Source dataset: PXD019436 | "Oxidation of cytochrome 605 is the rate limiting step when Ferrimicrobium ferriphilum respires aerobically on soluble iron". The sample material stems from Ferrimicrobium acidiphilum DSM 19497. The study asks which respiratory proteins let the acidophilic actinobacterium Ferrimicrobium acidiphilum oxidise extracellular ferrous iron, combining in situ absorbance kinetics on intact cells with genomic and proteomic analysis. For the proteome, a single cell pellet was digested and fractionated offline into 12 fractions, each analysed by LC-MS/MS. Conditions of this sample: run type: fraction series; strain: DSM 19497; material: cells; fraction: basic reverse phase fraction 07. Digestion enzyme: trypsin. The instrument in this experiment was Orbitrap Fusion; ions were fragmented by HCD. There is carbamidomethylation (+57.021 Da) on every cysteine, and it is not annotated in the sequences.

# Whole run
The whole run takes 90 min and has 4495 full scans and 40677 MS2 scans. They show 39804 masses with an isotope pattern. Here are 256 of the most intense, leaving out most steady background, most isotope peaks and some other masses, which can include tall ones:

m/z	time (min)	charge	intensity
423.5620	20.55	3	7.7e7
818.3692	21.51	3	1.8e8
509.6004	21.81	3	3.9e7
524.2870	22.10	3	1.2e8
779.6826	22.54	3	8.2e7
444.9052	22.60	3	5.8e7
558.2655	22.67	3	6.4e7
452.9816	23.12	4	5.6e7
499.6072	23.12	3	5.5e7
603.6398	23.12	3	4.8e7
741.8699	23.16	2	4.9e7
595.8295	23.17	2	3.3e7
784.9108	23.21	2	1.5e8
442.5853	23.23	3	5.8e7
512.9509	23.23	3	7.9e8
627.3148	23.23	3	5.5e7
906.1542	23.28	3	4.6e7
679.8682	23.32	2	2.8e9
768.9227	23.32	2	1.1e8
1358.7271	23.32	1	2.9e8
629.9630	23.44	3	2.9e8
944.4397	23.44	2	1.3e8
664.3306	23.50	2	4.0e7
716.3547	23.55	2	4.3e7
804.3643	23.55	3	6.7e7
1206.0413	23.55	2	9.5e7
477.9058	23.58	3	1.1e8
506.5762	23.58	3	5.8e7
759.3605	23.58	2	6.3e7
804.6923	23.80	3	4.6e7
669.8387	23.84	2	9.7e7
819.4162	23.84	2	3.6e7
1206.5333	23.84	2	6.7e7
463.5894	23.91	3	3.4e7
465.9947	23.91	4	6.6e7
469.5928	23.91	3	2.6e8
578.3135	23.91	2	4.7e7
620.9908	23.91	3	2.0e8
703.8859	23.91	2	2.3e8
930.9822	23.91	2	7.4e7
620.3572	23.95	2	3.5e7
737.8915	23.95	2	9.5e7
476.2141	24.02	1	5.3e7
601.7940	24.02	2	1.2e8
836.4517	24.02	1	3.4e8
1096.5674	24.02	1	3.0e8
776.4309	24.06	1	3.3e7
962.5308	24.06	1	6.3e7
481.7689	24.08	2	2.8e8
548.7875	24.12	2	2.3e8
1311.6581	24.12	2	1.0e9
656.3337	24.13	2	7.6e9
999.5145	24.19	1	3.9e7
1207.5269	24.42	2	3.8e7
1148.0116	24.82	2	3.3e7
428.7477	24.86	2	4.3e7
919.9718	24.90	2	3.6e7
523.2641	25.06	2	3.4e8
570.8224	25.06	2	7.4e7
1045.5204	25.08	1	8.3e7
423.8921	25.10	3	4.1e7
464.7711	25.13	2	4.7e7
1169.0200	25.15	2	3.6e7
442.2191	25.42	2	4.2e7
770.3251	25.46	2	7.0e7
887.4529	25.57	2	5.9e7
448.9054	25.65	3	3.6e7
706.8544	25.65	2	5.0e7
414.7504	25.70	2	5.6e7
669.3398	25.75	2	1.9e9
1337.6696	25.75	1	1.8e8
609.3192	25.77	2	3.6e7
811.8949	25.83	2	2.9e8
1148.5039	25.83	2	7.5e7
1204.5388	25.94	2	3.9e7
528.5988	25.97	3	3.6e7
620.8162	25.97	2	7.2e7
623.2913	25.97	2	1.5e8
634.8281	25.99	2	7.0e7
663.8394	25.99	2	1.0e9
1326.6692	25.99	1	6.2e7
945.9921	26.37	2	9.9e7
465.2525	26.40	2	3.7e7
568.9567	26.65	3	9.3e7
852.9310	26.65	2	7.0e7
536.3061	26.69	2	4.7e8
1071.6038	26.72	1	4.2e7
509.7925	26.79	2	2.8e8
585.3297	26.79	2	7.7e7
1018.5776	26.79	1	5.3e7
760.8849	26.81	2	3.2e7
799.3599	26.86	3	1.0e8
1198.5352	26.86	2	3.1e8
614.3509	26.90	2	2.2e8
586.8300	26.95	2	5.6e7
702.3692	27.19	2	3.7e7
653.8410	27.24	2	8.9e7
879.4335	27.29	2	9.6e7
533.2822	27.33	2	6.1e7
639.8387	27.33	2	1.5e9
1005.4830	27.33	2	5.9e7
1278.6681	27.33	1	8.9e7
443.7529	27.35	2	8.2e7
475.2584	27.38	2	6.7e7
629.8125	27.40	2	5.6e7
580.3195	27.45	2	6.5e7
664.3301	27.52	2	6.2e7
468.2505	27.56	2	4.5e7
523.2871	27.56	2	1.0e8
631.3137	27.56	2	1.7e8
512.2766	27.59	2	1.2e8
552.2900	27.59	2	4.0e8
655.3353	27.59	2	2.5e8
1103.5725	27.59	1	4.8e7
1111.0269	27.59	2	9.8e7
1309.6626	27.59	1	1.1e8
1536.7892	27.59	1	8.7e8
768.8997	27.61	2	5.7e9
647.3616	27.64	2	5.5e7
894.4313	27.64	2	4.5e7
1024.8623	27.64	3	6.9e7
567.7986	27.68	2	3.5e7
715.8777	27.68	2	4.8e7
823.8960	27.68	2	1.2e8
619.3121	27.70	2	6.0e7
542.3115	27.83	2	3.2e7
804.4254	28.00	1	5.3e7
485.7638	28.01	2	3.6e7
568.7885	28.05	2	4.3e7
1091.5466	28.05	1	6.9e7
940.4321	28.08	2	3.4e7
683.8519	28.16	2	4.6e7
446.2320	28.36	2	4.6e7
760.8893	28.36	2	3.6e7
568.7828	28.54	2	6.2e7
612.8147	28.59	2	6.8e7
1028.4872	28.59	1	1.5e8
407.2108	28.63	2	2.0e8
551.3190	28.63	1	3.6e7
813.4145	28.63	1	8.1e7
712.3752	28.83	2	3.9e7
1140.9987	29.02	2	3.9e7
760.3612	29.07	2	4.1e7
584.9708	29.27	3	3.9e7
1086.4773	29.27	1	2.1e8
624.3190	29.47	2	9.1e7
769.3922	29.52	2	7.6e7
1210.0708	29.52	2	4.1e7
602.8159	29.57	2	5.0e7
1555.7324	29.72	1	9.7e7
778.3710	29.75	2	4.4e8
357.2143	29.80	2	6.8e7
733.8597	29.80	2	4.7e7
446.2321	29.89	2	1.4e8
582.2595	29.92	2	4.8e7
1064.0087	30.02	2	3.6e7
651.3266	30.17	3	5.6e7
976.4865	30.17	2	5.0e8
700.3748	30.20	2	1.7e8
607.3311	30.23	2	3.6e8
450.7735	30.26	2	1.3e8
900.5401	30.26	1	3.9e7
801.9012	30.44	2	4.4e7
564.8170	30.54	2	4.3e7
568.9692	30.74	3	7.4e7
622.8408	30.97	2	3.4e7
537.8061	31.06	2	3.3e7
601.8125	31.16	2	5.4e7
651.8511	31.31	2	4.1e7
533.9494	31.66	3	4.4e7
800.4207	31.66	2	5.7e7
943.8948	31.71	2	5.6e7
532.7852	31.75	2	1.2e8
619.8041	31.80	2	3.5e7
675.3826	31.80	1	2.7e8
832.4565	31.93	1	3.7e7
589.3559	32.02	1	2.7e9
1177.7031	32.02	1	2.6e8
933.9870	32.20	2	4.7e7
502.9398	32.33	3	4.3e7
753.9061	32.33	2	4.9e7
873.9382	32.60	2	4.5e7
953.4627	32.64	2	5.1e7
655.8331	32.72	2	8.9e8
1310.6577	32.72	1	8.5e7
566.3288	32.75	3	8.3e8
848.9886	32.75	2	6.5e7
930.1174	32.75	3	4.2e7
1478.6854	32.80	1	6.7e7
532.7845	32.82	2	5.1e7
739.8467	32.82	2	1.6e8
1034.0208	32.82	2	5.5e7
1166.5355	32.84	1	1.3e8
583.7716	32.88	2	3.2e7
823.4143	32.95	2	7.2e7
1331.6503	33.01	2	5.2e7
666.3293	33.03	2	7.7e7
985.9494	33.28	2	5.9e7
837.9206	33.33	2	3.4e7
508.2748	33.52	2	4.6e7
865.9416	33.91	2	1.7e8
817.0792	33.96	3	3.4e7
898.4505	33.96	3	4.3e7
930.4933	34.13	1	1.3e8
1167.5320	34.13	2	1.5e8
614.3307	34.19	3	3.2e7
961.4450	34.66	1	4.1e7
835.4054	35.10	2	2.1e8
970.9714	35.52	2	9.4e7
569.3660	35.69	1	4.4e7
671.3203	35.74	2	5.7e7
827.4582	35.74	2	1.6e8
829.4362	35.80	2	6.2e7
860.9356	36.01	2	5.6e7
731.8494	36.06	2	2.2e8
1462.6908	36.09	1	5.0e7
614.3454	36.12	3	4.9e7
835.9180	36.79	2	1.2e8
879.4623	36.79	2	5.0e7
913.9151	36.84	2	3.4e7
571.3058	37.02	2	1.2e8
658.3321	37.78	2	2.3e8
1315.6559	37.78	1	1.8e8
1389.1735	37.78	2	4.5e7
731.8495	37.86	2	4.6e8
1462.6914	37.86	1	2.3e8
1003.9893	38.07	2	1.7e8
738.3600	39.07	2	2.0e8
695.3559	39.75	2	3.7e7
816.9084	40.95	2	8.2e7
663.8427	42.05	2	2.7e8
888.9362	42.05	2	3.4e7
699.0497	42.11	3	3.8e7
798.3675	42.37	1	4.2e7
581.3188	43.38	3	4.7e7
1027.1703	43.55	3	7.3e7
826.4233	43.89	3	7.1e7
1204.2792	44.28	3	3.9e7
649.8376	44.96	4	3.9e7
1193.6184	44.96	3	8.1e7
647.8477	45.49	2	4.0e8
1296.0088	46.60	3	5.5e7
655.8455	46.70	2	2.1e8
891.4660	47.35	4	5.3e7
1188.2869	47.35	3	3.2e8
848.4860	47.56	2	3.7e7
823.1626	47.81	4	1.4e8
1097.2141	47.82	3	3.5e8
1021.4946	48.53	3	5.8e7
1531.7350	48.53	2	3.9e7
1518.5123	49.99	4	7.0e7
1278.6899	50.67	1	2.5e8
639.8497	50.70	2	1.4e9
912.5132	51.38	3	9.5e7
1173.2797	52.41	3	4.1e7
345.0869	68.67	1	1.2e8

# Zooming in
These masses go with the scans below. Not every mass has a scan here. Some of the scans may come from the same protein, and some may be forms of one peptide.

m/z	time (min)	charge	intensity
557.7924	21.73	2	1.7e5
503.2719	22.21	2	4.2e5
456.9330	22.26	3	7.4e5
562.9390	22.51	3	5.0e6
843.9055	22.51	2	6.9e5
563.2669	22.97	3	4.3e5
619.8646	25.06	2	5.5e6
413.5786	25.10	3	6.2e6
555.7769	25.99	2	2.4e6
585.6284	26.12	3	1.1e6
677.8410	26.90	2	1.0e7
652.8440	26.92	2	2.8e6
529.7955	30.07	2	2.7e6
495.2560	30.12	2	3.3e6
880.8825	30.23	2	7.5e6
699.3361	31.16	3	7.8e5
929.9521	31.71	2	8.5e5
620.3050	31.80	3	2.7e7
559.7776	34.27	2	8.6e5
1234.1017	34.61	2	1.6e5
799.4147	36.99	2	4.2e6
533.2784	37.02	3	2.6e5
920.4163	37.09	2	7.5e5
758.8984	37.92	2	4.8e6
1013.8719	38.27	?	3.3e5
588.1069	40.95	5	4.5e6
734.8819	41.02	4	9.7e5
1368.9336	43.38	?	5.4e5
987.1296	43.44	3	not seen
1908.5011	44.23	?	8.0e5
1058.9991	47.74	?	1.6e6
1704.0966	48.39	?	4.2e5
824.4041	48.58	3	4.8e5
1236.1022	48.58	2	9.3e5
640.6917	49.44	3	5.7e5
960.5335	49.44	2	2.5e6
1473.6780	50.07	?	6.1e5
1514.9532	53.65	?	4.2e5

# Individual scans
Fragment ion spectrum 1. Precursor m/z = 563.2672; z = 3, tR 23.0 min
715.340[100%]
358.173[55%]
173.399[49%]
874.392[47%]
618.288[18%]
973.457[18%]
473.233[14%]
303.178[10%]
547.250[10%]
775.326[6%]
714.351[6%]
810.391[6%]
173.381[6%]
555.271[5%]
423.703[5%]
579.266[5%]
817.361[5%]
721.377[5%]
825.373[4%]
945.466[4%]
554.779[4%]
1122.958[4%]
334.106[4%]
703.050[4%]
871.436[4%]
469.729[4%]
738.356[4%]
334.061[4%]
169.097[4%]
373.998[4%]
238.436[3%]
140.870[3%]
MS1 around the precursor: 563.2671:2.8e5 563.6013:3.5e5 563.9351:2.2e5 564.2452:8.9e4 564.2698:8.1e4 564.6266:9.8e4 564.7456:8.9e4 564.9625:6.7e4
Peak identities: internal-PA = 169.10, y2 = 303.18, y6 2+ = 358.17, y4 = 547.25, y5 = 618.29, y6 = 715.34, y8 = 871.44, b8 = 874.39, a9 = 945.47, b9 = 973.46
ID: VCHSLGYGVPAEN[+0.9840]QR (favoured) / VCHSLGYGVPAENQ[+0.9840]R (outside chance)
The doubt is over which residue is modified.
Protein: Uncharacterized protein (FEAC_07730, A0A0D8FWN4)

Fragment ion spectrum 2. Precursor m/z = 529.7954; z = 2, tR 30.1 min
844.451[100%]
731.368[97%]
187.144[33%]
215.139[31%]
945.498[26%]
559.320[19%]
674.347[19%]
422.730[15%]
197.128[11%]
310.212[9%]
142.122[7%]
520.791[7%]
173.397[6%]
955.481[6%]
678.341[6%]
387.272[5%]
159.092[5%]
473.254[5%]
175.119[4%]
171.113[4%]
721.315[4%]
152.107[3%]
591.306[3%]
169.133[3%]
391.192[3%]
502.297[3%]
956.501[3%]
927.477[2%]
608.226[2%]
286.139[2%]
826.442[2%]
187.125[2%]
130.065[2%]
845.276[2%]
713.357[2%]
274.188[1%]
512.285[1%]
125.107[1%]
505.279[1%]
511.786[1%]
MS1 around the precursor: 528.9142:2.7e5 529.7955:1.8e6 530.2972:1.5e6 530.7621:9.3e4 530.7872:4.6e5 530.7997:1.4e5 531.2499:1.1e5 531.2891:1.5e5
Peak identities: internal-LG = 171.11, y1 = 175.12, a2 = 187.14, b2-H2O = 197.13, b2 = 215.14, y2 = 274.19, internal-LGD = 286.14, b3-H2O = 310.21, y3 = 387.27, y8 2+ = 422.73, y9 2+ = 473.25, y4 = 502.30, precursor-H2O 2+ = 520.79, y5 = 559.32, y6 = 674.35, y7-H2O = 713.36, y7 = 731.37, y8-H2O = 826.44, y8 = 844.45, y9 = 945.50
ID: LTLGDGDLVR (secure)
Protein: Dimethyl sulfoxide reductase DmsA (dmsA, A0A0D8FXE4)

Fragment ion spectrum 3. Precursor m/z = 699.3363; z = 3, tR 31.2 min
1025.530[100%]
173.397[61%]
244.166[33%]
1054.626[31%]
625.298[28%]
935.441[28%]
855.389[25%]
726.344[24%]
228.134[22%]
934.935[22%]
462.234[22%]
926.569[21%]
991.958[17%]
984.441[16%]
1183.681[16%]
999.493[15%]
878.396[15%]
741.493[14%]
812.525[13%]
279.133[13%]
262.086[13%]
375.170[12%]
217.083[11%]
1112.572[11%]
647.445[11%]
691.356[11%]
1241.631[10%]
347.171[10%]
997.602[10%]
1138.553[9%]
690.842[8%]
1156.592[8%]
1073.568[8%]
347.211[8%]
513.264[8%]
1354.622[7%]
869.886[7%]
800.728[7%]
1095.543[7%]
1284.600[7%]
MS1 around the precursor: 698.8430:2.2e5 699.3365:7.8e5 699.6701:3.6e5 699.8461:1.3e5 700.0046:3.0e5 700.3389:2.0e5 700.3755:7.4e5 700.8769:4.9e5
Peak identities: b2 = 228.13, y3 = 347.21, y4 = 462.23, y5 = 625.30, y6 = 726.34, y7 = 855.39, y15-NH3 2+ = 869.89, y15 2+ = 878.40, y16 2+ = 934.94, y16 2+ M+1 = 935.44, y8 = 984.44, y17 2+ = 991.96, b9 = 999.49, b10-NH3 = 1095.54, b10 = 1112.57, b11 = 1241.63, y12 = 1354.62
ID: LNLYTHAEGLEETYDATR (secure)
Protein: Sulfur carrier protein FdhD (fdhD, A0A0D8FX74)

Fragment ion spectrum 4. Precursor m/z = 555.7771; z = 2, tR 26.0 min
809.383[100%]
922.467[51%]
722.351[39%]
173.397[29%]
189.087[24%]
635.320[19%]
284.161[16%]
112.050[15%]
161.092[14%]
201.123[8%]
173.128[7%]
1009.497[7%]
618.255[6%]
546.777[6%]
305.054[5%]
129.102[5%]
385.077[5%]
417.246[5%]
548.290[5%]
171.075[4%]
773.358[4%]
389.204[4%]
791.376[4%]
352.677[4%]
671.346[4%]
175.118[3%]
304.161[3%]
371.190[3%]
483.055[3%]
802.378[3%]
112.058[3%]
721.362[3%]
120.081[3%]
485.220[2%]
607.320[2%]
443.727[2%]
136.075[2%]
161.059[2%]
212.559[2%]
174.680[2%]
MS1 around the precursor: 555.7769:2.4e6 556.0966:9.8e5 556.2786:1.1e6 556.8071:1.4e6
Peak identities: a2 = 161.09, b2-H2O = 171.08, internal-SL-CO = 173.13, y1 = 175.12, b2 = 189.09, internal-SL = 201.12, b3-H2O = 284.16, y2 = 304.16, y6-H2O 2+ = 352.68, b4-H2O = 371.19, b4 = 389.20, y3 = 417.25, precursor-H2O 2+ = 546.78, y4 = 548.29, y5 = 635.32, y6 = 722.35, y7-H2O = 791.38, y7 = 809.38, y8 = 922.47, y9 = 1009.50
ID: TSLSSSMLER (secure)
Protein: Uncharacterized protein (FEAC_06230, A0A0D8FW54)

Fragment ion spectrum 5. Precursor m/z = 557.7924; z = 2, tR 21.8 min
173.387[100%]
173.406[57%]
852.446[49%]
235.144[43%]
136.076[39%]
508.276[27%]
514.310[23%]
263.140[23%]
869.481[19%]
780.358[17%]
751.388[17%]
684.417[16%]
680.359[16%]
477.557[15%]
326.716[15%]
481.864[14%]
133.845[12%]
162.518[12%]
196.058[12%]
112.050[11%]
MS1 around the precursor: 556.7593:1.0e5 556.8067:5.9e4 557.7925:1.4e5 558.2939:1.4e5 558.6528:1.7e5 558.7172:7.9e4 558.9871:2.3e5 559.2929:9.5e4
Peak identities: immonium Y = 136.08, a2 = 235.14, b2 = 263.14, y4 = 508.28, y6 = 680.36, y7 = 751.39, y8 = 852.45
ID: VYTATAPYTK (probable)
Protein: Lipoprotein (FEAC_17750, A0A0D8FT10)

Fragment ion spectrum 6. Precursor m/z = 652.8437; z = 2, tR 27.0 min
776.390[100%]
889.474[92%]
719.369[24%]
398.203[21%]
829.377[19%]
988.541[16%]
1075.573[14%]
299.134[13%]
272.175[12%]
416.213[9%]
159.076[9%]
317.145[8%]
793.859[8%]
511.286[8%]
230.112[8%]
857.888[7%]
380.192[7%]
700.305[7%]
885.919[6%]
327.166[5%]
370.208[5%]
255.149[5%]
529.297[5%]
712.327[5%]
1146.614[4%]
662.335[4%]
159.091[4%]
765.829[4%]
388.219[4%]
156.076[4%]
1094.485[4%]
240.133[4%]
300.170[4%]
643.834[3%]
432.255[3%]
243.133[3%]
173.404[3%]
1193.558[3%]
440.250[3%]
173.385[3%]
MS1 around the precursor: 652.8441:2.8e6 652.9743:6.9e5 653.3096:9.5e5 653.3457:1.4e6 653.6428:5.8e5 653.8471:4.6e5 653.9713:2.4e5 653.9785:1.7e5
Peak identities: b2 = 159.08, b3 = 230.11, b4-H2O = 299.13, b4 = 317.15, a5 = 388.22, b5-H2O = 398.20, b5 = 416.21, y4 = 432.26, b6-H2O = 511.29, b6 = 529.30, precursor-H2O 2+ = 643.83, y7 = 719.37, y8 = 776.39, y9 = 889.47, y10 = 988.54, y11 = 1075.57, y12 = 1146.61
ID: SAASVLGGTESGLR (secure)
Protein: Folylpolyglutamate synthase (fgs, A0A0D8FXS4)

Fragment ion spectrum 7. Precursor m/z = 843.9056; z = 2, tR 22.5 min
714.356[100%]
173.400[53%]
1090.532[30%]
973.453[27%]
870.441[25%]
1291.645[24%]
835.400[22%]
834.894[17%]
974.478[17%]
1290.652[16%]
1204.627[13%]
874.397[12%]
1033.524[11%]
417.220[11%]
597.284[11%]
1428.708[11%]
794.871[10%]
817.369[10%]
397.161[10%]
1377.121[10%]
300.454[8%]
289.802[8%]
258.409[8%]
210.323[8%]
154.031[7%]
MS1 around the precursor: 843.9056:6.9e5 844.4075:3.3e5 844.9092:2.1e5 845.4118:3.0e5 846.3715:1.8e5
Peak identities: b3 = 397.16, y3 = 417.22, b5 = 597.28, y6 = 714.36, b7 = 817.37, precursor-H2O 2+ = 834.89, precursor-NH3 2+ = 835.40, y8 = 870.44, b8 = 874.40, b9 = 973.45, y9 = 1033.52, y10 = 1090.53, y12 = 1290.65, y12 M+1 = 1291.65
ID: VCHSLGYGVPAENQR (secure)
Protein: Uncharacterized protein (FEAC_07730, A0A0D8FWN4)

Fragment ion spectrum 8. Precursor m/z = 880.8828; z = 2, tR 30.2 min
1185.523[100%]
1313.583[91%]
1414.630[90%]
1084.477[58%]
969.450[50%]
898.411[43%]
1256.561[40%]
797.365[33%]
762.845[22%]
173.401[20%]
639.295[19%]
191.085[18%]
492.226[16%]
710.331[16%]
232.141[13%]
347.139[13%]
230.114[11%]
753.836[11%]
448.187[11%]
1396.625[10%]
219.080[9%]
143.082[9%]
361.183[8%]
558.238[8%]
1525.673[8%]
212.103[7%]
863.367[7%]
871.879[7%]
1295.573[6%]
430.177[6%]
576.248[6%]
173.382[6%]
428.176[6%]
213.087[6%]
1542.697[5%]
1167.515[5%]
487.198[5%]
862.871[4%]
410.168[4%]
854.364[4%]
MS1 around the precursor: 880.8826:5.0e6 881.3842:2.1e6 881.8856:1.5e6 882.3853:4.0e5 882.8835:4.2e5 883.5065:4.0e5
Peak identities: a2 = 191.09, internal-QT-H2O = 212.10, b2 = 219.08, internal-QT = 230.11, y2 = 232.14, b3 = 347.14, y3 = 361.18, b4-H2O = 430.18, b4 = 448.19, b5-H2O = 487.20, y4 = 492.23, b6-H2O = 558.24, b6 = 576.25, y5 = 639.30, y6 = 710.33, y15-H2O 2+ = 762.85, y7 = 797.37, b9 = 863.37, precursor-H2O 2+ = 871.88, y8 = 898.41, y9 = 969.45, y10 = 1084.48, y11-H2O = 1167.52, y11 = 1185.52, y12 = 1256.56, y13-H2O = 1295.57, y13 = 1313.58, y14-H2O = 1396.63, y14 = 1414.63, y15-NH3 = 1525.67, y15 = 1542.70
ID: SMQTGATDATSAFMEGR (secure)
Protein: SCP-2 sterol transfer family protein (FEAC_01520, A0A0D8FY64)

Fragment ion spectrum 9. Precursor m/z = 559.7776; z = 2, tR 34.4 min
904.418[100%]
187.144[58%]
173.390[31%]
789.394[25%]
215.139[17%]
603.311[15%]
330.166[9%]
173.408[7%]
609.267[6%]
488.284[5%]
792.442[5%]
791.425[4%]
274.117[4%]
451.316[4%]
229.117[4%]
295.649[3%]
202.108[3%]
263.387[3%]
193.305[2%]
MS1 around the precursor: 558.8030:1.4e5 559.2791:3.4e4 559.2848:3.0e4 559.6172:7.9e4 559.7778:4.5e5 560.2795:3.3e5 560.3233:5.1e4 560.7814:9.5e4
Peak identities: a2 = 187.14, b2 = 215.14, internal-LD = 229.12, b3 = 330.17, y4 = 488.28, y5 = 603.31, y6 = 789.39, y7 = 904.42
ID: TLDWDQ[+0.9840]LAR (probable)
Protein: Uncharacterized protein (FEAC_07730, A0A0D8FWN4)

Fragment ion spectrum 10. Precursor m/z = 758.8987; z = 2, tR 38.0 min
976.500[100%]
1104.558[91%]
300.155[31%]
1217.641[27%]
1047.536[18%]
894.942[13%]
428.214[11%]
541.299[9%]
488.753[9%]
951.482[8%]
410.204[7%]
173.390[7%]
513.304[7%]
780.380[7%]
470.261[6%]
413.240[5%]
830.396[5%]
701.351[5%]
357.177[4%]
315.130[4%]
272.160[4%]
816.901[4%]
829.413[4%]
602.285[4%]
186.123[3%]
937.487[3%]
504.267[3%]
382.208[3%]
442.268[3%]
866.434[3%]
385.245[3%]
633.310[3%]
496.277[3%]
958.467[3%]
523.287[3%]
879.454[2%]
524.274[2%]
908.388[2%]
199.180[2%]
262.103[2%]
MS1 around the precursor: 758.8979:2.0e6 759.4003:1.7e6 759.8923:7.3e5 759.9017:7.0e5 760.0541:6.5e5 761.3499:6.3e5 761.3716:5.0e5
Peak identities: a3 = 272.16, b3 = 300.16, a4 = 385.25, b4 = 413.24, a5 = 442.27, b5 = 470.26, y8 2+ = 488.75, y4 = 504.27, a6 = 513.30, b6-H2O = 523.29, y9 2+ = 524.27, b6 = 541.30, internal-PVFEE = 602.29, y5 = 633.31, internal-PVFEEV = 701.35, y6 = 780.38, y7 = 879.45, y8 = 976.50, y9 = 1047.54, y10 = 1104.56, y11 = 1217.64
ID: ADILGAPVFEEVEK (secure)
Protein: histidine kinase (pdtaS, A0A0D8FSW1)

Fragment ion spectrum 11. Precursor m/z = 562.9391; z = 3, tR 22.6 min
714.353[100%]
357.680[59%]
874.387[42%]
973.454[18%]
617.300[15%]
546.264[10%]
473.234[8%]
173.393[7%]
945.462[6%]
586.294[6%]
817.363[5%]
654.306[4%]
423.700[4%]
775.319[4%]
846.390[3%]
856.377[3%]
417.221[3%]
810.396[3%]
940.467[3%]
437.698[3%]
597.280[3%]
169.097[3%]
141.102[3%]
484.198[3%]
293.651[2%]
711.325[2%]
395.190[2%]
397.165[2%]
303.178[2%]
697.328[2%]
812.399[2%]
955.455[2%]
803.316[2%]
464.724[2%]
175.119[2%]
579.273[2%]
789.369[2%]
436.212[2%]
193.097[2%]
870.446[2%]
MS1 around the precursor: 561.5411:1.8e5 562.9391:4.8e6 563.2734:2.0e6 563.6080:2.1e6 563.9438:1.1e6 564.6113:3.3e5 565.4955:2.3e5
Same neutral mass as scan 7, in a different charge state and at about the same time. Recurring here: scan 7's b3, b5, b7, b8, b9, y3, y6 and y8.
Peak identities: internal-PA-CO = 141.10, internal-PA = 169.10, y1 = 175.12, y2 = 303.18, y6 2+ = 357.68, b3 = 397.17, y3 = 417.22, b8 2+ = 437.70, b4 = 484.20, y4 = 546.26, b5-H2O = 579.27, b5 = 597.28, y5 = 617.30, b6 = 654.31, y6-NH3 = 697.33, y6 = 714.35, a7 = 789.37, b7 = 817.36, a8 = 846.39, b8-H2O = 856.38, y8 = 870.45, b8 = 874.39, a9 = 945.46, b9 = 973.45
ID: VCHSLGYGVPAENQR (secure)
Protein: Uncharacterized protein (FEAC_07730, A0A0D8FWN4)

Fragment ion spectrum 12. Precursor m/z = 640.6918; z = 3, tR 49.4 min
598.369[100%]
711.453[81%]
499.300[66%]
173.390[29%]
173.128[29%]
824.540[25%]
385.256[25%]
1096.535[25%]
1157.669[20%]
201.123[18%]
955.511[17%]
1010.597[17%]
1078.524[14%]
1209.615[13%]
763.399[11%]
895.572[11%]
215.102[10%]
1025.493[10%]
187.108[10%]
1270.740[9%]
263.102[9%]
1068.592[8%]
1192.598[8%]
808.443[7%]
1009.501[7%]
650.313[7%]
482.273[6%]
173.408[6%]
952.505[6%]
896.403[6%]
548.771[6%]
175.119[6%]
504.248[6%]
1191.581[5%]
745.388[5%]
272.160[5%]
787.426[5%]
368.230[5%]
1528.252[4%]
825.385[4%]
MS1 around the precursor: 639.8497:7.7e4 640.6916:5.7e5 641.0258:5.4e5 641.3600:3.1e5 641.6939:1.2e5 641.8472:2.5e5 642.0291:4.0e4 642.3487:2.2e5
Peak identities: a2 = 173.13, y1 = 175.12, b2 = 201.12, internal-FD = 263.10, b3 = 272.16, y3-NH3 = 368.23, y3 = 385.26, y4-NH3 = 482.27, y4 = 499.30, b5-H2O = 504.25, y5 = 598.37, b6 = 650.31, y6 = 711.45, b7-H2O = 745.39, b7 = 763.40, y7 = 824.54, y8 = 895.57, y9 = 1010.60, b9 = 1025.49, b10-H2O = 1078.52, b10 = 1096.54, y10 = 1157.67, b11-NH3 = 1192.60, b11 = 1209.62, y11 = 1270.74
ID: SLASYQIFDALLVNPLR (secure)
Protein: Alpha,alpha-trehalose-phosphate synthase [UDP-forming] (otsA, A0A0D8FXC2)

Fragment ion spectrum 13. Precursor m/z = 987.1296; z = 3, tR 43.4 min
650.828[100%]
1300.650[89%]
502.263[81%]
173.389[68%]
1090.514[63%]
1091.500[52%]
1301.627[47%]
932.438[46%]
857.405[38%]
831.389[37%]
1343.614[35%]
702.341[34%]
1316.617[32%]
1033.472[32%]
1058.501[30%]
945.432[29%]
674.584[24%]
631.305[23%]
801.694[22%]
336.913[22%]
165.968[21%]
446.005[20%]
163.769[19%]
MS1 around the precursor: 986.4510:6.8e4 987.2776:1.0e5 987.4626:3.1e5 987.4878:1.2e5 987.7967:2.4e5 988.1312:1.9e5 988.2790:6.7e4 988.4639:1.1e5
Peak identities: y4 = 502.26, y5 = 631.31, y12 2+ = 650.83, y6 = 702.34, y7 = 831.39, y8 = 932.44, b9 = 945.43, y9 = 1033.47, b10 = 1058.50, y10 = 1090.51, y12 = 1300.65, b13 = 1343.61
ID: DSEQGIDSLIDAVNSDPLGTTEAEPETR (probable)
Protein: Uncharacterized protein (FEAC_02160, A0A0D8FY12)

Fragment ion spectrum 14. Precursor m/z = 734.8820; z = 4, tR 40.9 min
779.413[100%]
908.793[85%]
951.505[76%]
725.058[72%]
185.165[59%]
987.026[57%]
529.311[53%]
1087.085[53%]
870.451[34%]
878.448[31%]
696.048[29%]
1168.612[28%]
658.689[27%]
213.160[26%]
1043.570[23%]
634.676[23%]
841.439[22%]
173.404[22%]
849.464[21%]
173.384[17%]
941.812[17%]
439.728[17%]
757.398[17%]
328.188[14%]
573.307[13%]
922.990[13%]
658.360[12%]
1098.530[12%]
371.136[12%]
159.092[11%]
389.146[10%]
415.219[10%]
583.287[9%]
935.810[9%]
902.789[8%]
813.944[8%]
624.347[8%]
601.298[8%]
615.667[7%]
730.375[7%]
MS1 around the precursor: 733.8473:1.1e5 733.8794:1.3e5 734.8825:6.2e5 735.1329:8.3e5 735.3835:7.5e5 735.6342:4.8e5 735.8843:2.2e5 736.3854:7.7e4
Peak identities: immonium W = 159.09, a2 = 185.17, b2 = 213.16, b3 = 328.19, internal-DSW-H2O = 371.14, internal-DSW = 389.15, b4 = 415.22, y8 2+ = 439.73, y5 = 529.31, a5 = 573.31, b5-H2O = 583.29, b5 = 601.30, y17 3+ = 615.67, y12 2+ = 624.35, y18 3+ = 634.68, y19 3+ = 658.36, y19 3+ M+1 = 658.69, y20 3+ = 696.05, y21 3+ = 725.06, precursor-H2O 4+ = 730.38, y14 2+ = 757.40, y22 3+ = 779.41, y15 2+ = 813.94, y23 3+ = 841.44, y16 2+ = 849.46, y24 3+ = 870.45, y8 = 878.45, y25 3+ = 908.79, y17 2+ = 922.99, y26 3+ = 941.81, y18 2+ = 951.51, y19 2+ = 987.03, y20 2+ = 1043.57, y21 2+ = 1087.09, y22 2+ = 1168.61
ID: LVDSWYSLAGFALHEAGLKPHDPSVAR (secure)
Protein: DSBA-like thioredoxin domain protein (FEAC_13840, A0A0D8FX86)

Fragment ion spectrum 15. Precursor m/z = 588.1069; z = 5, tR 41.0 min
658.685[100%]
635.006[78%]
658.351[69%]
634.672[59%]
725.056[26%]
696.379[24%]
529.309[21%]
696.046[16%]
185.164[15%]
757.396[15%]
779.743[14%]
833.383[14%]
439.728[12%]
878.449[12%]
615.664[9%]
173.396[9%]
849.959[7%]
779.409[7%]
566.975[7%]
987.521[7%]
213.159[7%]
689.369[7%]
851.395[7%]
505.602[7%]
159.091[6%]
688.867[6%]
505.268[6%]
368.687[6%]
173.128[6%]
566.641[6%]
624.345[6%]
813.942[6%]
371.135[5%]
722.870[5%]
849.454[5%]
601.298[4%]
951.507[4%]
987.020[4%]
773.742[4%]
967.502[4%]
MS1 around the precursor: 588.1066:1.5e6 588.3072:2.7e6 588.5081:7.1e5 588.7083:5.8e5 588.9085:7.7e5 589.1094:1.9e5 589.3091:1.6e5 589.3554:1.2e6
The same neutral mass as scan 14, in a different charge state and at about the same time. Recurring here: that scan's y17 3+, y18 2+, y18 3+, y19 2+, y19 3+, y20 3+, y21 3+ and y22 3+.
Peak identities: immonium W = 159.09, a2 = 185.16, b2 = 213.16, y8 2+ = 439.73, y14 3+ = 505.27, y14 3+ M+1 = 505.60, y5 = 529.31, y16 3+ = 566.64, y16 3+ M+1 = 566.98, b5 = 601.30, y17 3+ = 615.66, y12 2+ = 624.35, y18 3+ = 634.67, y18 3+ M+1 = 635.01, y19 3+ = 658.35, y19 3+ M+1 = 658.69, y13 2+ = 688.87, y13 2+ M+1 = 689.37, y20 3+ = 696.05, y20 3+ M+1 = 696.38, y21 3+ = 725.06, y14 2+ = 757.40, y22 3+ = 779.41, y22 3+ M+1 = 779.74, y15 2+ = 813.94, b7-H2O = 833.38, y16 2+ = 849.45, y16 2+ M+1 = 849.96, b7 = 851.40, y8 = 878.45, y18 2+ = 951.51, y19 2+ = 987.02, y19 2+ M+1 = 987.52
ID: LVDSWYSLAGFALHEAGLKPHDPSVAR (secure)
Protein: DSBA-like thioredoxin domain protein (FEAC_13840, A0A0D8FX86)

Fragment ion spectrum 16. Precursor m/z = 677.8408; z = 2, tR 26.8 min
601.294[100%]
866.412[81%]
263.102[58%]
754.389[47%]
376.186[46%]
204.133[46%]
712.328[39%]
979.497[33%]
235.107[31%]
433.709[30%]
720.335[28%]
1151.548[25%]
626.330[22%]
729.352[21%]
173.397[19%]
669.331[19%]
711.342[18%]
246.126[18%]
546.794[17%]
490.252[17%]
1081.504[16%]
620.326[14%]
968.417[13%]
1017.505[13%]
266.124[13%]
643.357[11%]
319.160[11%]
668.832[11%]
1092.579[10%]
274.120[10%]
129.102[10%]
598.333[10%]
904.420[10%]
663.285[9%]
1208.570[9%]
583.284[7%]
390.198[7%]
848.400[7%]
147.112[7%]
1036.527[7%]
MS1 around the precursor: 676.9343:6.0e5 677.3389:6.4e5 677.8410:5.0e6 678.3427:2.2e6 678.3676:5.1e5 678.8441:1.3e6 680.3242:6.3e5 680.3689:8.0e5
Peak identities: no assignments
ID: no reliable match

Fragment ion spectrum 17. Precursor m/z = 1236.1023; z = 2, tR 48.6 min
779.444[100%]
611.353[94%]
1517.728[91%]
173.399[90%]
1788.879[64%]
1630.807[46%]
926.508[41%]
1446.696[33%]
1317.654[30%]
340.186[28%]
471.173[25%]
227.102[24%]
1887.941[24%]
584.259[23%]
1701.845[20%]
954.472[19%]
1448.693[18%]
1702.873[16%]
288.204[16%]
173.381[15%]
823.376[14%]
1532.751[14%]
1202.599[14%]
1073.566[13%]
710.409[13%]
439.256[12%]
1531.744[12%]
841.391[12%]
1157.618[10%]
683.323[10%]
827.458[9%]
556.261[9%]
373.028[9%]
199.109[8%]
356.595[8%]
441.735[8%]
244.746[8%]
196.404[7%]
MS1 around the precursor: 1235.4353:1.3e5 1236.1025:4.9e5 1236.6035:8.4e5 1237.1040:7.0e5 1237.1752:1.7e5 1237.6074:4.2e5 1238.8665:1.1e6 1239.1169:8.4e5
Peak identities: internal-EP-CO = 199.11, internal-EP = 227.10, y2 = 288.20, internal-PEI = 340.19, internal-PEIV = 439.26, b4 = 471.17, a5 = 556.26, b5 = 584.26, y5 = 611.35, b6 = 683.32, y7 = 779.44, b8-H2O = 823.38, b8 = 841.39, y8 = 926.51, b9 = 954.47, y9 = 1073.57, y10 = 1202.60, y11 = 1317.65, y12 = 1446.70, y13 = 1517.73, y14 = 1630.81, y15 = 1701.85, y16 = 1788.88, y17 = 1887.94
ID: DEPEIVSAIAEDEFFPAPPELR (secure)
Protein: 4-hydroxy-3-methylbut-2-enyl diphosphate reductase (ispH, A0A0D8FRX4)

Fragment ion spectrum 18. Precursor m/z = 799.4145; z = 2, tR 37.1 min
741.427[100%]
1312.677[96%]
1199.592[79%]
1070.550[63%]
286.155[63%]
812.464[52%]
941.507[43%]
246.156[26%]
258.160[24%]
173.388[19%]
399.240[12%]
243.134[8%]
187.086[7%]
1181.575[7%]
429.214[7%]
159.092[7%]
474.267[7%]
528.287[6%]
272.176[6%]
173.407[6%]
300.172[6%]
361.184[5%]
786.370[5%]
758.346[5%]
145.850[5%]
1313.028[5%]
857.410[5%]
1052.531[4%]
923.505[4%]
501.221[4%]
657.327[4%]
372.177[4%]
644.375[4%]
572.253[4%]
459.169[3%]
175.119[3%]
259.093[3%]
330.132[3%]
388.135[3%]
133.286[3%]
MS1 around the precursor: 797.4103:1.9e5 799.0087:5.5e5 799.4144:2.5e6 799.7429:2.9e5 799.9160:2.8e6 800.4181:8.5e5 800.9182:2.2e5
Peak identities: immonium W = 159.09, y1 = 175.12, internal-LE = 243.13, y2 = 246.16, a2 = 258.16, internal-EE = 259.09, internal-WL-CO = 272.18, b2 = 286.16, internal-WL = 300.17, internal-EEA = 330.13, y3 = 361.18, internal-LEE = 372.18, internal-EEE = 388.14, b3 = 399.24, internal-WLE = 429.21, y4 = 474.27, internal-LEEE = 501.22, b4 = 528.29, y6 = 644.38, b5 = 657.33, y7 = 741.43, b6 = 786.37, y8 = 812.46, b7 = 857.41, y9-H2O = 923.51, y9 = 941.51, y10-H2O = 1052.53, y10 = 1070.55, y11-H2O = 1181.58, y11 = 1199.59, y12 = 1312.68
ID: VWLEEEAPAVLDAR (secure)
Protein: Anion-transporting ATPase (FEAC_18510, A0A0D8FVU0)

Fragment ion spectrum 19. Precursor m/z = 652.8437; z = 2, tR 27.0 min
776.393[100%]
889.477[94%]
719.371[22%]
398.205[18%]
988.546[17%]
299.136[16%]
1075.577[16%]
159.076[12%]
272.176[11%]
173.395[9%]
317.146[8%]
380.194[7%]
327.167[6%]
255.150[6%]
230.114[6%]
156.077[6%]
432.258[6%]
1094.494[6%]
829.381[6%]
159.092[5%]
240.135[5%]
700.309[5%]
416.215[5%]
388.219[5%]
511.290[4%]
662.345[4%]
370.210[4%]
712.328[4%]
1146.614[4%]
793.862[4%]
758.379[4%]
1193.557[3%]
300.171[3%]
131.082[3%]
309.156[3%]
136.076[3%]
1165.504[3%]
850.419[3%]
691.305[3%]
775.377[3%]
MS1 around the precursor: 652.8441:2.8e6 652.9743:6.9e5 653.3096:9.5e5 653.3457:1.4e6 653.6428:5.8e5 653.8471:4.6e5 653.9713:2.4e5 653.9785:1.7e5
The same precursor as scan 6 and at about the same time. The peaks in common include scan 6's b5, y4, y7, y8, y9, y10, y11 and y12.
Peak identities: a2 = 131.08, b2 = 159.08, b3 = 230.11, b4-H2O = 299.14, b4 = 317.15, a5 = 388.22, b5-H2O = 398.21, b5 = 416.22, y4 = 432.26, b6-H2O = 511.29, y6 = 662.35, y7 = 719.37, y8-H2O = 758.38, y8 = 776.39, y9 = 889.48, y10 = 988.55, y11 = 1075.58, y12 = 1146.61
ID: SAASVLGGTESGLR (secure)
Protein: Folylpolyglutamate synthase (fgs, A0A0D8FXS4)

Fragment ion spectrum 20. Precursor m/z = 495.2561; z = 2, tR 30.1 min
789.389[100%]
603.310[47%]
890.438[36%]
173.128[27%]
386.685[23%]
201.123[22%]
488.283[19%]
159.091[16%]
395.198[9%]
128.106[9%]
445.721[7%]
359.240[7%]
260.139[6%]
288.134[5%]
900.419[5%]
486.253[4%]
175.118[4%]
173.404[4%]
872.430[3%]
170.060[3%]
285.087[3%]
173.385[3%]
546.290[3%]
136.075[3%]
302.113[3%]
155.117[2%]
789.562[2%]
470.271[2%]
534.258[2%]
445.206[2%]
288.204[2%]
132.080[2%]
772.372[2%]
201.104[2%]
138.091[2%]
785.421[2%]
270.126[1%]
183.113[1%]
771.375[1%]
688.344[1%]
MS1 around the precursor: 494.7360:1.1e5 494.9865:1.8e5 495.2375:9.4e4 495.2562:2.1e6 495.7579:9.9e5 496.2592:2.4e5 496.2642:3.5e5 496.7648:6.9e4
Peak identities: immonium W = 159.09, a2 = 173.13, y1 = 175.12, b2-H2O = 183.11, b2 = 201.12, internal-TW-CO = 260.14, internal-TW-H2O = 270.13, internal-TW = 288.13, y2 = 288.20, internal-WD = 302.11, y3 = 359.24, y6-NH3 2+ = 386.69, y6 2+ = 395.20, y7 2+ = 445.72, y4-H2O = 470.27, precursor-H2O 2+ = 486.25, y4 = 488.28, y5 = 603.31, y6-H2O = 771.38, y6 = 789.39, y7-H2O = 872.43, y7 = 890.44
ID: VTWDEALR (secure)
Protein: Dimethyl sulfoxide reductase DmsA (dmsA, A0A0D8FXE4)

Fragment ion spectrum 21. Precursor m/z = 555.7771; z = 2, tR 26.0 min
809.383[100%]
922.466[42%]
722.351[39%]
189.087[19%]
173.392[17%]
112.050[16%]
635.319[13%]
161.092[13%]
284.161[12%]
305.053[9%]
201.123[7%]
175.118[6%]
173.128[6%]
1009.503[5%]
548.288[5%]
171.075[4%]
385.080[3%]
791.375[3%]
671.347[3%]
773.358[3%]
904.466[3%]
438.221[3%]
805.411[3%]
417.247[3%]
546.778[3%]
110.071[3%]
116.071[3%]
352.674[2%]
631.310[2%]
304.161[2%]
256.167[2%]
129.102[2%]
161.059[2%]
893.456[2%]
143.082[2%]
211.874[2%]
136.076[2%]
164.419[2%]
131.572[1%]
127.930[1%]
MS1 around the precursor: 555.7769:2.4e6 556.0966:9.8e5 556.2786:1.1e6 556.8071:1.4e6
Same precursor as scan 4 and at about the same time. Shared peaks include scan 4's y2, y3, y4, y5, y6, y7, y8 and y9.
Peak identities: a2 = 161.09, b2-H2O = 171.08, internal-SL-CO = 173.13, y1 = 175.12, b2 = 189.09, internal-SL = 201.12, b3-H2O = 284.16, y2 = 304.16, y6-H2O 2+ = 352.67, y3 = 417.25, precursor-H2O 2+ = 546.78, y4 = 548.29, y5 = 635.32, y6 = 722.35, y7-H2O = 791.38, y7 = 809.38, y8-H2O = 904.47, y8 = 922.47, y9 = 1009.50
ID: TSLSSSMLER (secure)
Protein: Uncharacterized protein (FEAC_06230, A0A0D8FW54)

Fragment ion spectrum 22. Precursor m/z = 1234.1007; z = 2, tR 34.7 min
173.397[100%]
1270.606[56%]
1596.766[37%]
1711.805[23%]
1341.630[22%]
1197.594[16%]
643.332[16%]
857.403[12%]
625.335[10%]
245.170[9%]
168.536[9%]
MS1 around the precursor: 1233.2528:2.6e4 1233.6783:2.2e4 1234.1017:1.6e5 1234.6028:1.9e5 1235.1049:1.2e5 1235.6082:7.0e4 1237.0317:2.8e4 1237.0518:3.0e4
Peak identities: b6 = 643.33, y9 = 857.40, b12 = 1197.59, y14 = 1270.61, y15 = 1341.63, y18 = 1596.77, y19 = 1711.81
ID: SIDIDVIDPSAAPGTGTPEAGGPSSR (uncertain)
Protein: Guanidinobutyrase (gbh, A0A0D8FTS3), if the peptide is right

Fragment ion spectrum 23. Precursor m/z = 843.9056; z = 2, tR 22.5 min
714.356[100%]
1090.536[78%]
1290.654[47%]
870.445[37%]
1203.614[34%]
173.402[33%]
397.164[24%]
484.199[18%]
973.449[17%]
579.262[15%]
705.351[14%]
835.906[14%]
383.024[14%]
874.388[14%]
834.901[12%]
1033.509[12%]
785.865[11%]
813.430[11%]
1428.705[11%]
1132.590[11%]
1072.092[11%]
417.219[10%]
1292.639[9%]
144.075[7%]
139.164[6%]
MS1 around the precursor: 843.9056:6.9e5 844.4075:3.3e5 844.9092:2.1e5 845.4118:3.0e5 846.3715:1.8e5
Same precursor as scan 7 and at about the same time. Shared peaks include that scan's b8, b9, y3, y6, y8, y9, y10 and y12.
Peak identities: b3 = 397.16, y3 = 417.22, b4 = 484.20, b5-H2O = 579.26, y13-H2O 2+ = 705.35, y6 = 714.36, y14-NH3 2+ = 785.87, y7 = 813.43, precursor-H2O 2+ = 834.90, y8 = 870.45, b8 = 874.39, b9 = 973.45, y9 = 1033.51, y10 = 1090.54, y11 = 1203.61, y12 = 1290.65
ID: VCHSLGYGVPAENQR (secure)
Protein: Uncharacterized protein (FEAC_07730, A0A0D8FWN4)

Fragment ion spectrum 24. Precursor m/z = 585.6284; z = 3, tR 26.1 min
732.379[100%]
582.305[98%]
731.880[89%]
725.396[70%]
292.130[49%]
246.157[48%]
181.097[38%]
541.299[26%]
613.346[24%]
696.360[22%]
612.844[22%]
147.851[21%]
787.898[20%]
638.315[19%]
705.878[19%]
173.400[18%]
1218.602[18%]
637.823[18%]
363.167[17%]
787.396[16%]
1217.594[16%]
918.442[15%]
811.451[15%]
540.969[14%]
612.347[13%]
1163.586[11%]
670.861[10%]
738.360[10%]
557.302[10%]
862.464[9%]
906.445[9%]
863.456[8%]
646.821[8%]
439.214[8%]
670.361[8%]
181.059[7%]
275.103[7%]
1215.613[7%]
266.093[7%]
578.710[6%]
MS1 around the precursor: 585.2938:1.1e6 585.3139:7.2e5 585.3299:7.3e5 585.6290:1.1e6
Peak identities: y3 2+ = 181.10, y2 = 246.16, b2-NH3 = 275.10, b2 = 292.13, b3 = 363.17, internal-PGFH = 439.21, y5 = 557.30, y11 2+ = 582.31, y12-H2O 2+ = 637.82, y12-NH3 2+ = 638.32, y12 2+ = 646.82, y13 2+ = 696.36, y7 = 725.40, y14 2+ = 731.88, y14 2+ M+1 = 732.38, y15-NH3 2+ = 787.40, y15-NH3 2+ M+1 = 787.90, y8 = 862.46, y11 = 1163.59
ID: YQAVQ[+0.9840]PGFHPAPVDAR isolated at M+1 (probable)
Protein: Alpha,alpha-trehalose-phosphate synthase [UDP-forming] (otsA, A0A0D8FXC2)

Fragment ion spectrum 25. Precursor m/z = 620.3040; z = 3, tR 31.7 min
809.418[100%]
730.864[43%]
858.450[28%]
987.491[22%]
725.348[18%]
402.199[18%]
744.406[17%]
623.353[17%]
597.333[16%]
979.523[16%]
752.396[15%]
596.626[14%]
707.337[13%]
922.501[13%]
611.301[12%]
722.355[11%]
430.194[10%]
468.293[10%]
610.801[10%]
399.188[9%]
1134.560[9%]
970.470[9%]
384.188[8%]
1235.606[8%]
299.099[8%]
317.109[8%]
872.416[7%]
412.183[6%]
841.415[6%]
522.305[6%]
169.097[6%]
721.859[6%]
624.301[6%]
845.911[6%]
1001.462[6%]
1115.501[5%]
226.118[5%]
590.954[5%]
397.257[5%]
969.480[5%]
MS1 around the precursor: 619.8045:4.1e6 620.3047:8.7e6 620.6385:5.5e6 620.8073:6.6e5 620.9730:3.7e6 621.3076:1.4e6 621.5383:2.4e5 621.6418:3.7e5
Peak identities: b2 = 169.10, internal-PQ = 226.12, y3 = 397.26, b4 = 399.19, y4 = 468.29, y15 3+ = 596.63, y5 = 597.33, b6 = 624.30, b7-H2O = 707.34, y12-H2O 2+ = 721.86, y12-NH3 2+ = 722.36, b7 = 725.35, y12 2+ = 730.86, y6 = 744.41, y7-NH3 = 841.42, y14 2+ = 845.91, y7 = 858.45, b8 = 872.42, y8-H2O = 969.48, y8-NH3 = 970.47, y8 = 987.49, b9 = 1001.46, b10 = 1115.50, y9 = 1134.56, y10 = 1235.61
ID: APTEPQTFENFEAHLK (secure)
Protein: Dimethyl sulfoxide reductase DmsA (dmsA, A0A0D8FXE4)

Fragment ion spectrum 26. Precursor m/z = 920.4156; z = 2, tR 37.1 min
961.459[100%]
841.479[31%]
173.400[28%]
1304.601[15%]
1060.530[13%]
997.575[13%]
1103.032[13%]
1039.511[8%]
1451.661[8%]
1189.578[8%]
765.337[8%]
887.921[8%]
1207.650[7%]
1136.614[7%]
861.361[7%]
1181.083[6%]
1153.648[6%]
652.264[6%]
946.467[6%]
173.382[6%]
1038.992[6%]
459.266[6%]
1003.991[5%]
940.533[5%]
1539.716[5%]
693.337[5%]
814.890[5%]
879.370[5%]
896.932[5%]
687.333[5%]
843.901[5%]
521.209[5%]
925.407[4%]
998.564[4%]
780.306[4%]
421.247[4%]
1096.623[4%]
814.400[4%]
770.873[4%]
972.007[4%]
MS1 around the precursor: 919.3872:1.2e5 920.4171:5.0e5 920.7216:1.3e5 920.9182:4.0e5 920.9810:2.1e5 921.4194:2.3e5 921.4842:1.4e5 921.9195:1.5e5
Peak identities: y4 = 521.21, y5 = 652.26, y6 = 765.34, b7 = 780.31, b8-H2O = 861.36, b8 = 879.37, y8 = 961.46, y9 = 1060.53, y10 = 1189.58, y11 = 1304.60, y12 = 1451.66
ID: ATESFDQ[+0.9840]VPVLMDCAR (secure)
Protein: Uncharacterized protein (FEAC_02160, A0A0D8FY12)

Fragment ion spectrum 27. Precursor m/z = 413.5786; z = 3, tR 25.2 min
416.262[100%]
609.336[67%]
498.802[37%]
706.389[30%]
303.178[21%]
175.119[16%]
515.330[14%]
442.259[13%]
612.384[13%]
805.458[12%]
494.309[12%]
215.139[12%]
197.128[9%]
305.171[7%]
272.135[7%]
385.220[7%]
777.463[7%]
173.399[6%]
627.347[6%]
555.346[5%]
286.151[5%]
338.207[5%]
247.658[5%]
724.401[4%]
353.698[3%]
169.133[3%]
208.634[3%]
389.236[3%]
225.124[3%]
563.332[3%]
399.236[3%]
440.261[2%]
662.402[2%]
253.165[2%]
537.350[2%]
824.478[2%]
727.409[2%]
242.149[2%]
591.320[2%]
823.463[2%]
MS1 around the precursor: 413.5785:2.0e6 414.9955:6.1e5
Peak identities: internal-PV-CO = 169.13, y1 = 175.12, internal-PV = 197.13, y3 2+ = 208.63, a2 = 215.14, b2-H2O = 225.12, internal-IQ = 242.15, b4-H2O 2+ = 247.66, internal-RD = 272.14, y2-NH3 = 286.15, y2 = 303.18, b5-H2O 2+ = 305.17, b3-H2O = 338.21, b6-H2O 2+ = 353.70, internal-LRD = 385.22, y3-NH3 = 399.24, y3 = 416.26, y7 2+ = 442.26, b4-H2O = 494.31, y8 2+ = 498.80, y4 = 515.33, y9 2+ = 555.35, b5-H2O = 609.34, y5 = 612.38, b5 = 627.35, b6-H2O = 706.39, b6 = 724.40, y6 = 727.41, b7-H2O = 805.46, b7 = 823.46
ID: EILRDPVIQR (secure)
Protein: Enterobactin exporter EntS (entS, A0A0D8FYV5)

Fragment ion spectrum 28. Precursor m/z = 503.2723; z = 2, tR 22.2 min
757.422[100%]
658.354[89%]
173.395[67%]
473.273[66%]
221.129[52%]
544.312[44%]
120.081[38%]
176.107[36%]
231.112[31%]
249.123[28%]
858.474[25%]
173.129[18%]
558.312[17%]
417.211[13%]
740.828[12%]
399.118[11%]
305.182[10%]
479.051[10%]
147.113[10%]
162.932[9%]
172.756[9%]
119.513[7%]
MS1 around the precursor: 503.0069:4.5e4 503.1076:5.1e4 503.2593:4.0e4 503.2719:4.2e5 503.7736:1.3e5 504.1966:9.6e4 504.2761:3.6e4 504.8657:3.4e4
Peak identities: immonium F = 120.08, y1 = 147.11, a2 = 221.13, b2-H2O = 231.11, b2 = 249.12, y3 = 305.18, y5 = 473.27, y6 = 544.31, y7 = 658.35, y8 = 757.42, y9 = 858.47
ID: FTVNAPASAK (secure)
Protein: Lipoprotein (FEAC_17750, A0A0D8FT10)

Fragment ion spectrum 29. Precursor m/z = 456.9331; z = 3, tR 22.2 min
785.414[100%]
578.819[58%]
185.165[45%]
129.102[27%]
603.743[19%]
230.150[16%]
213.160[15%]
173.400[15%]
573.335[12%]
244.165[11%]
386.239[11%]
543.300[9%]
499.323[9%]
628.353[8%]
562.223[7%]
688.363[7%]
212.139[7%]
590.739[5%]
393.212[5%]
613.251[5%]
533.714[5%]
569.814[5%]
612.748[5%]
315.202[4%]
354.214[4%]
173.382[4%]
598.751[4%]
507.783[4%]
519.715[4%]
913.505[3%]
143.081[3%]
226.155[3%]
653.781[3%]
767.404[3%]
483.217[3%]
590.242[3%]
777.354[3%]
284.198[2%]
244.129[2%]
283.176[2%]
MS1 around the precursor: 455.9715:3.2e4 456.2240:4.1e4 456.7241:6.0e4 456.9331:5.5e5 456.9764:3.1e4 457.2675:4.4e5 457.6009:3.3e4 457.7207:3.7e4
Peak identities: internal-AA = 143.08, a2 = 185.17, internal-TK-H2O = 212.14, b2 = 213.16, internal-KP = 226.16, internal-TK = 230.15, internal-AAT = 244.13, b3 = 284.20, y7 2+ = 393.21, y9 2+ = 507.78, y10 2+ = 543.30, y11-H2O 2+ = 569.81, y5 = 573.34, y11 2+ = 578.82, y12 2+ = 628.35, y6 = 688.36, y7-H2O = 767.40, y7 = 785.41, y8 = 913.51
ID: LVAATKPN[+0.9840]DIVAR (secure)
Protein: Cyclic di-GMP phosphodiesterase Gmr (gmr5, A0A0D8FU03)

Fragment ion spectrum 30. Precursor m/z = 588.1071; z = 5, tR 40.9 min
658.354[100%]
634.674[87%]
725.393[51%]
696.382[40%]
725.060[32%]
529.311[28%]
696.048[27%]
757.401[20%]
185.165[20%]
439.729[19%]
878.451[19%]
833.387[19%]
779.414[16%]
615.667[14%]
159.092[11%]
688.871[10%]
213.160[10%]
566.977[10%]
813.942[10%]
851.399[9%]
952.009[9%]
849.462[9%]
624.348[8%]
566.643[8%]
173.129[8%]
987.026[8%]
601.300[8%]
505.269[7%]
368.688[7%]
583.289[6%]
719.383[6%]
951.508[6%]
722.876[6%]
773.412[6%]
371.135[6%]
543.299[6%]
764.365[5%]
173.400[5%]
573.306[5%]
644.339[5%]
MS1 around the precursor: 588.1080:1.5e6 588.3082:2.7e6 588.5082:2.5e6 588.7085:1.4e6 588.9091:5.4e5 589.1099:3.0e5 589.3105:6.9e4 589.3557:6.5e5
Same neutral mass as scan 14, at another charge and at about the same time. Recurring here: scan 14's y17 3+, y18 2+, y18 3+, y19 2+, y19 3+, y20 3+, y21 3+ and y22 3+.
Peak identities: immonium W = 159.09, a2 = 185.17, b2 = 213.16, y8 2+ = 439.73, y14 3+ = 505.27, y5 = 529.31, y16 3+ = 566.64, y16 3+ M+1 = 566.98, a5 = 573.31, b5-H2O = 583.29, b5 = 601.30, y17 3+ = 615.67, y12 2+ = 624.35, y18 3+ = 634.67, y6 = 644.34, y19 3+ = 658.35, y13 2+ = 688.87, y20 3+ = 696.05, y20 3+ M+1 = 696.38, b20 3+ = 719.38, y21 3+ = 725.06, y21 3+ M+1 = 725.39, y14 2+ = 757.40, b6 = 764.37, y22 3+ = 779.41, y15 2+ = 813.94, b7-H2O = 833.39, y16 2+ = 849.46, b7 = 851.40, y8 = 878.45, y18 2+ = 951.51, y18 2+ M+1 = 952.01, y19 2+ = 987.03
ID: LVDSWYSLAGFALHEAGLKPHDPSVAR (secure)
Protein: DSBA-like thioredoxin domain protein (FEAC_13840, A0A0D8FX86)

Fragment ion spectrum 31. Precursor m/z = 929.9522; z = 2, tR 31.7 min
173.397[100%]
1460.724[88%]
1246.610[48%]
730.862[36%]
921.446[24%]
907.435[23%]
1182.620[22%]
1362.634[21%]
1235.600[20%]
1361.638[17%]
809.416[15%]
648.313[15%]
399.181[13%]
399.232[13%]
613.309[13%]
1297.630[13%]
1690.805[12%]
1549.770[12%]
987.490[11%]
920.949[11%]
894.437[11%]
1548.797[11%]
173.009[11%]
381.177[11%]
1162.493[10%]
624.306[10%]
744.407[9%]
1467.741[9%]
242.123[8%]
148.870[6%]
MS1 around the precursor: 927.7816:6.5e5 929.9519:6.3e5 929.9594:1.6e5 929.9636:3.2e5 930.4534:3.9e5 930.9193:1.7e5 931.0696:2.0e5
Same neutral mass as scan 25, at another charge and at about the same time. Shared peaks include scan 25's b4, b6, y6, y8, y10 and y12 2+.
Peak identities: b4-H2O = 381.18, b4 = 399.18, b6 = 624.31, y12 2+ = 730.86, y6 = 744.41, y15 2+ = 894.44, precursor-H2O 2+ = 920.95, precursor-NH3 2+ = 921.45, y8 = 987.49, y10 = 1235.60, y12 = 1460.72, y14 = 1690.81
ID: APTEPQTFENFEAHLK (probable)
Protein: Dimethyl sulfoxide reductase DmsA (dmsA, A0A0D8FXE4)
Likely co-fragmented peptide: VDIAVDPIEGTTPTAM[+15.9949]GR (2+), giving y6 = 648.31, y9 = 907.44, y12 = 1246.61, y13 = 1361.64

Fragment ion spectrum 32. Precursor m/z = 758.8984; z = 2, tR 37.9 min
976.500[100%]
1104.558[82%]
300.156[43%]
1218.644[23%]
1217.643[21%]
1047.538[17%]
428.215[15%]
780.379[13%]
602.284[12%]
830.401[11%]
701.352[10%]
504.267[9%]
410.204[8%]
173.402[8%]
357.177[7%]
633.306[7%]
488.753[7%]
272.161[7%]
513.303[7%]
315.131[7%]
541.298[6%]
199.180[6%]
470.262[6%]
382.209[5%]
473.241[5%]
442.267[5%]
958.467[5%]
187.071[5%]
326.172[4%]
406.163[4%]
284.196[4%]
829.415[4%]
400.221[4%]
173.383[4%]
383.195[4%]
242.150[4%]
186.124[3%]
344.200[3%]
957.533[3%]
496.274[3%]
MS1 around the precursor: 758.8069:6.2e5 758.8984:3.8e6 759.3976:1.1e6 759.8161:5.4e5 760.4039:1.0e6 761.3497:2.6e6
The same precursor as scan 10 and at about the same time. Recurring here: that scan's y4, y5, y6, y8, y8 2+, y9, y10 and y11.
Peak identities: b2 = 187.07, internal-LGA = 242.15, a3 = 272.16, internal-ILG = 284.20, b3 = 300.16, internal-PVF = 344.20, internal-FEE = 406.16, a5 = 442.27, b5 = 470.26, internal-PVFE = 473.24, y8 2+ = 488.75, y4 = 504.27, a6 = 513.30, b6 = 541.30, internal-PVFEE = 602.28, y5 = 633.31, internal-PVFEEV = 701.35, y6 = 780.38, y8 = 976.50, y9 = 1047.54, y10 = 1104.56, y11 = 1217.64, y11 M+1 = 1218.64
ID: ADILGAPVFEEVEK (secure)
Protein: histidine kinase (pdtaS, A0A0D8FSW1)

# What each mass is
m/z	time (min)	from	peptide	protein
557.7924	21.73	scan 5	VYTATAPYTK	Lipoprotein (A0A0D8FT10)
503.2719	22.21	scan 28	FTVNAPASAK	Lipoprotein (A0A0D8FT10)
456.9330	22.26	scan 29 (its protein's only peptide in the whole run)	LVAATKPN[+0.9840]DIVAR	gmr5 (rests on one peptide)
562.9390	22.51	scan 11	VCHSLGYGVPAENQR	Uncharacterized protein (A0A0D8FWN4)
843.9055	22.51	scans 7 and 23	VCHSLGYGVPAENQR	Uncharacterized protein (A0A0D8FWN4)
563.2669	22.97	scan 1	VCHSLGYGVPAEN[+0.9840]QR (site uncertain)	Uncharacterized protein (A0A0D8FWN4)
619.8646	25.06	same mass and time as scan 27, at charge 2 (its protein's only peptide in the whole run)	EILRDPVIQR	entS (rests on one peptide)
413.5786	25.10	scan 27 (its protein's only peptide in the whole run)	EILRDPVIQR	entS (rests on one peptide)
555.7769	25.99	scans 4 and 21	TSLSSSMLER	Uncharacterized protein (A0A0D8FW54)
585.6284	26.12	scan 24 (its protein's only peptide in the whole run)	YQAVQ[+0.9840]PGFHPAPVDAR isolated at M+1	otsA (rests on one peptide)
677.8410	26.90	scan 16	no label	-
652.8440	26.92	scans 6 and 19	SAASVLGGTESGLR	fgs
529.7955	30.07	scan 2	LTLGDGDLVR	dmsA
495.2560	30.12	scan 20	VTWDEALR	dmsA
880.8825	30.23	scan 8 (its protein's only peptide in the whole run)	SMQTGATDATSAFMEGR	SCP-2 sterol transfer family protein (A0A0D8FY64) (rests on one peptide)
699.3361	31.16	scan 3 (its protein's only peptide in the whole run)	LNLYTHAEGLEETYDATR	fdhD (rests on one peptide)
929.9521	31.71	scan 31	APTEPQTFENFEAHLK	dmsA
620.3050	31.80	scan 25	APTEPQTFENFEAHLK	dmsA
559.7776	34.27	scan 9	TLDWDQ[+0.9840]LAR	Uncharacterized protein (A0A0D8FWN4)
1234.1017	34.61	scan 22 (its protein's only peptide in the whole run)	SIDIDVIDPSAAPGTGTPEAGGPSSR (uncertain)	gbh, if the peptide is right (rests on one peptide)
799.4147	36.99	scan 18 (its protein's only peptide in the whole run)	VWLEEEAPAVLDAR	Anion-transporting ATPase (A0A0D8FVU0) (rests on one peptide)
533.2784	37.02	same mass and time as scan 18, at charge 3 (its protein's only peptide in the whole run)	VWLEEEAPAVLDAR	Anion-transporting ATPase (A0A0D8FVU0) (rests on one peptide)
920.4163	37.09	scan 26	ATESFDQ[+0.9840]VPVLMDCAR	Uncharacterized protein (A0A0D8FY12)
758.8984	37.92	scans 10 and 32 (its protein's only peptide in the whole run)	ADILGAPVFEEVEK	pdtaS (rests on one peptide)
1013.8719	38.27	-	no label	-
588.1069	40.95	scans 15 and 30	LVDSWYSLAGFALHEAGLKPHDPSVAR	DSBA-like thioredoxin domain protein (A0A0D8FX86)
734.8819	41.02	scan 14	LVDSWYSLAGFALHEAGLKPHDPSVAR	DSBA-like thioredoxin domain protein (A0A0D8FX86)
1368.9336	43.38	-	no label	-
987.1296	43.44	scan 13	DSEQGIDSLIDAVNSDPLGTTEAEPETR	Uncharacterized protein (A0A0D8FY12)
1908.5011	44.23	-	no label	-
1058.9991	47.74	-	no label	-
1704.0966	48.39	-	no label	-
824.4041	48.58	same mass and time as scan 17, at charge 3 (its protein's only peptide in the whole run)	DEPEIVSAIAEDEFFPAPPELR	ispH (rests on one peptide)
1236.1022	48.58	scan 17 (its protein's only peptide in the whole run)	DEPEIVSAIAEDEFFPAPPELR	ispH (rests on one peptide)
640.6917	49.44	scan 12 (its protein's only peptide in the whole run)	SLASYQIFDALLVNPLR	otsA (rests on one peptide)
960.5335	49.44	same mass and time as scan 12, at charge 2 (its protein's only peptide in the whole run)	SLASYQIFDALLVNPLR	otsA (rests on one peptide)
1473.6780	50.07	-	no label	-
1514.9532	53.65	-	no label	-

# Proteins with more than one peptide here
- Scans 1, 7, 9, 11 and 23: 2 peptides of Uncharacterized protein (FEAC_07730, A0A0D8FWN4). These scans cover residues 78-86 and 92-106 of its 331 residues.
- Scans 2, 20, 25 and 31: 3 peptides of Dimethyl sulfoxide reductase DmsA (dmsA, A0A0D8FXE4). These scans cover residues 140-147, 315-330 and 786-795 of its 967 residues.
- Scans 5 and 28: 2 peptides of Lipoprotein (FEAC_17750, A0A0D8FT10). These scans cover residues 200-209 and 290-299 of its 307 residues.
- Scans 12 and 24: 2 peptides of Alpha,alpha-trehalose-phosphate synthase [UDP-forming] (otsA, A0A0D8FXC2). These scans cover residues 68-83 and 352-368 of its 452 residues.
- Scans 13 and 26: 2 peptides of Uncharacterized protein (FEAC_02160, A0A0D8FY12). These scans cover residues 75-102 and 216-231 of its 340 residues.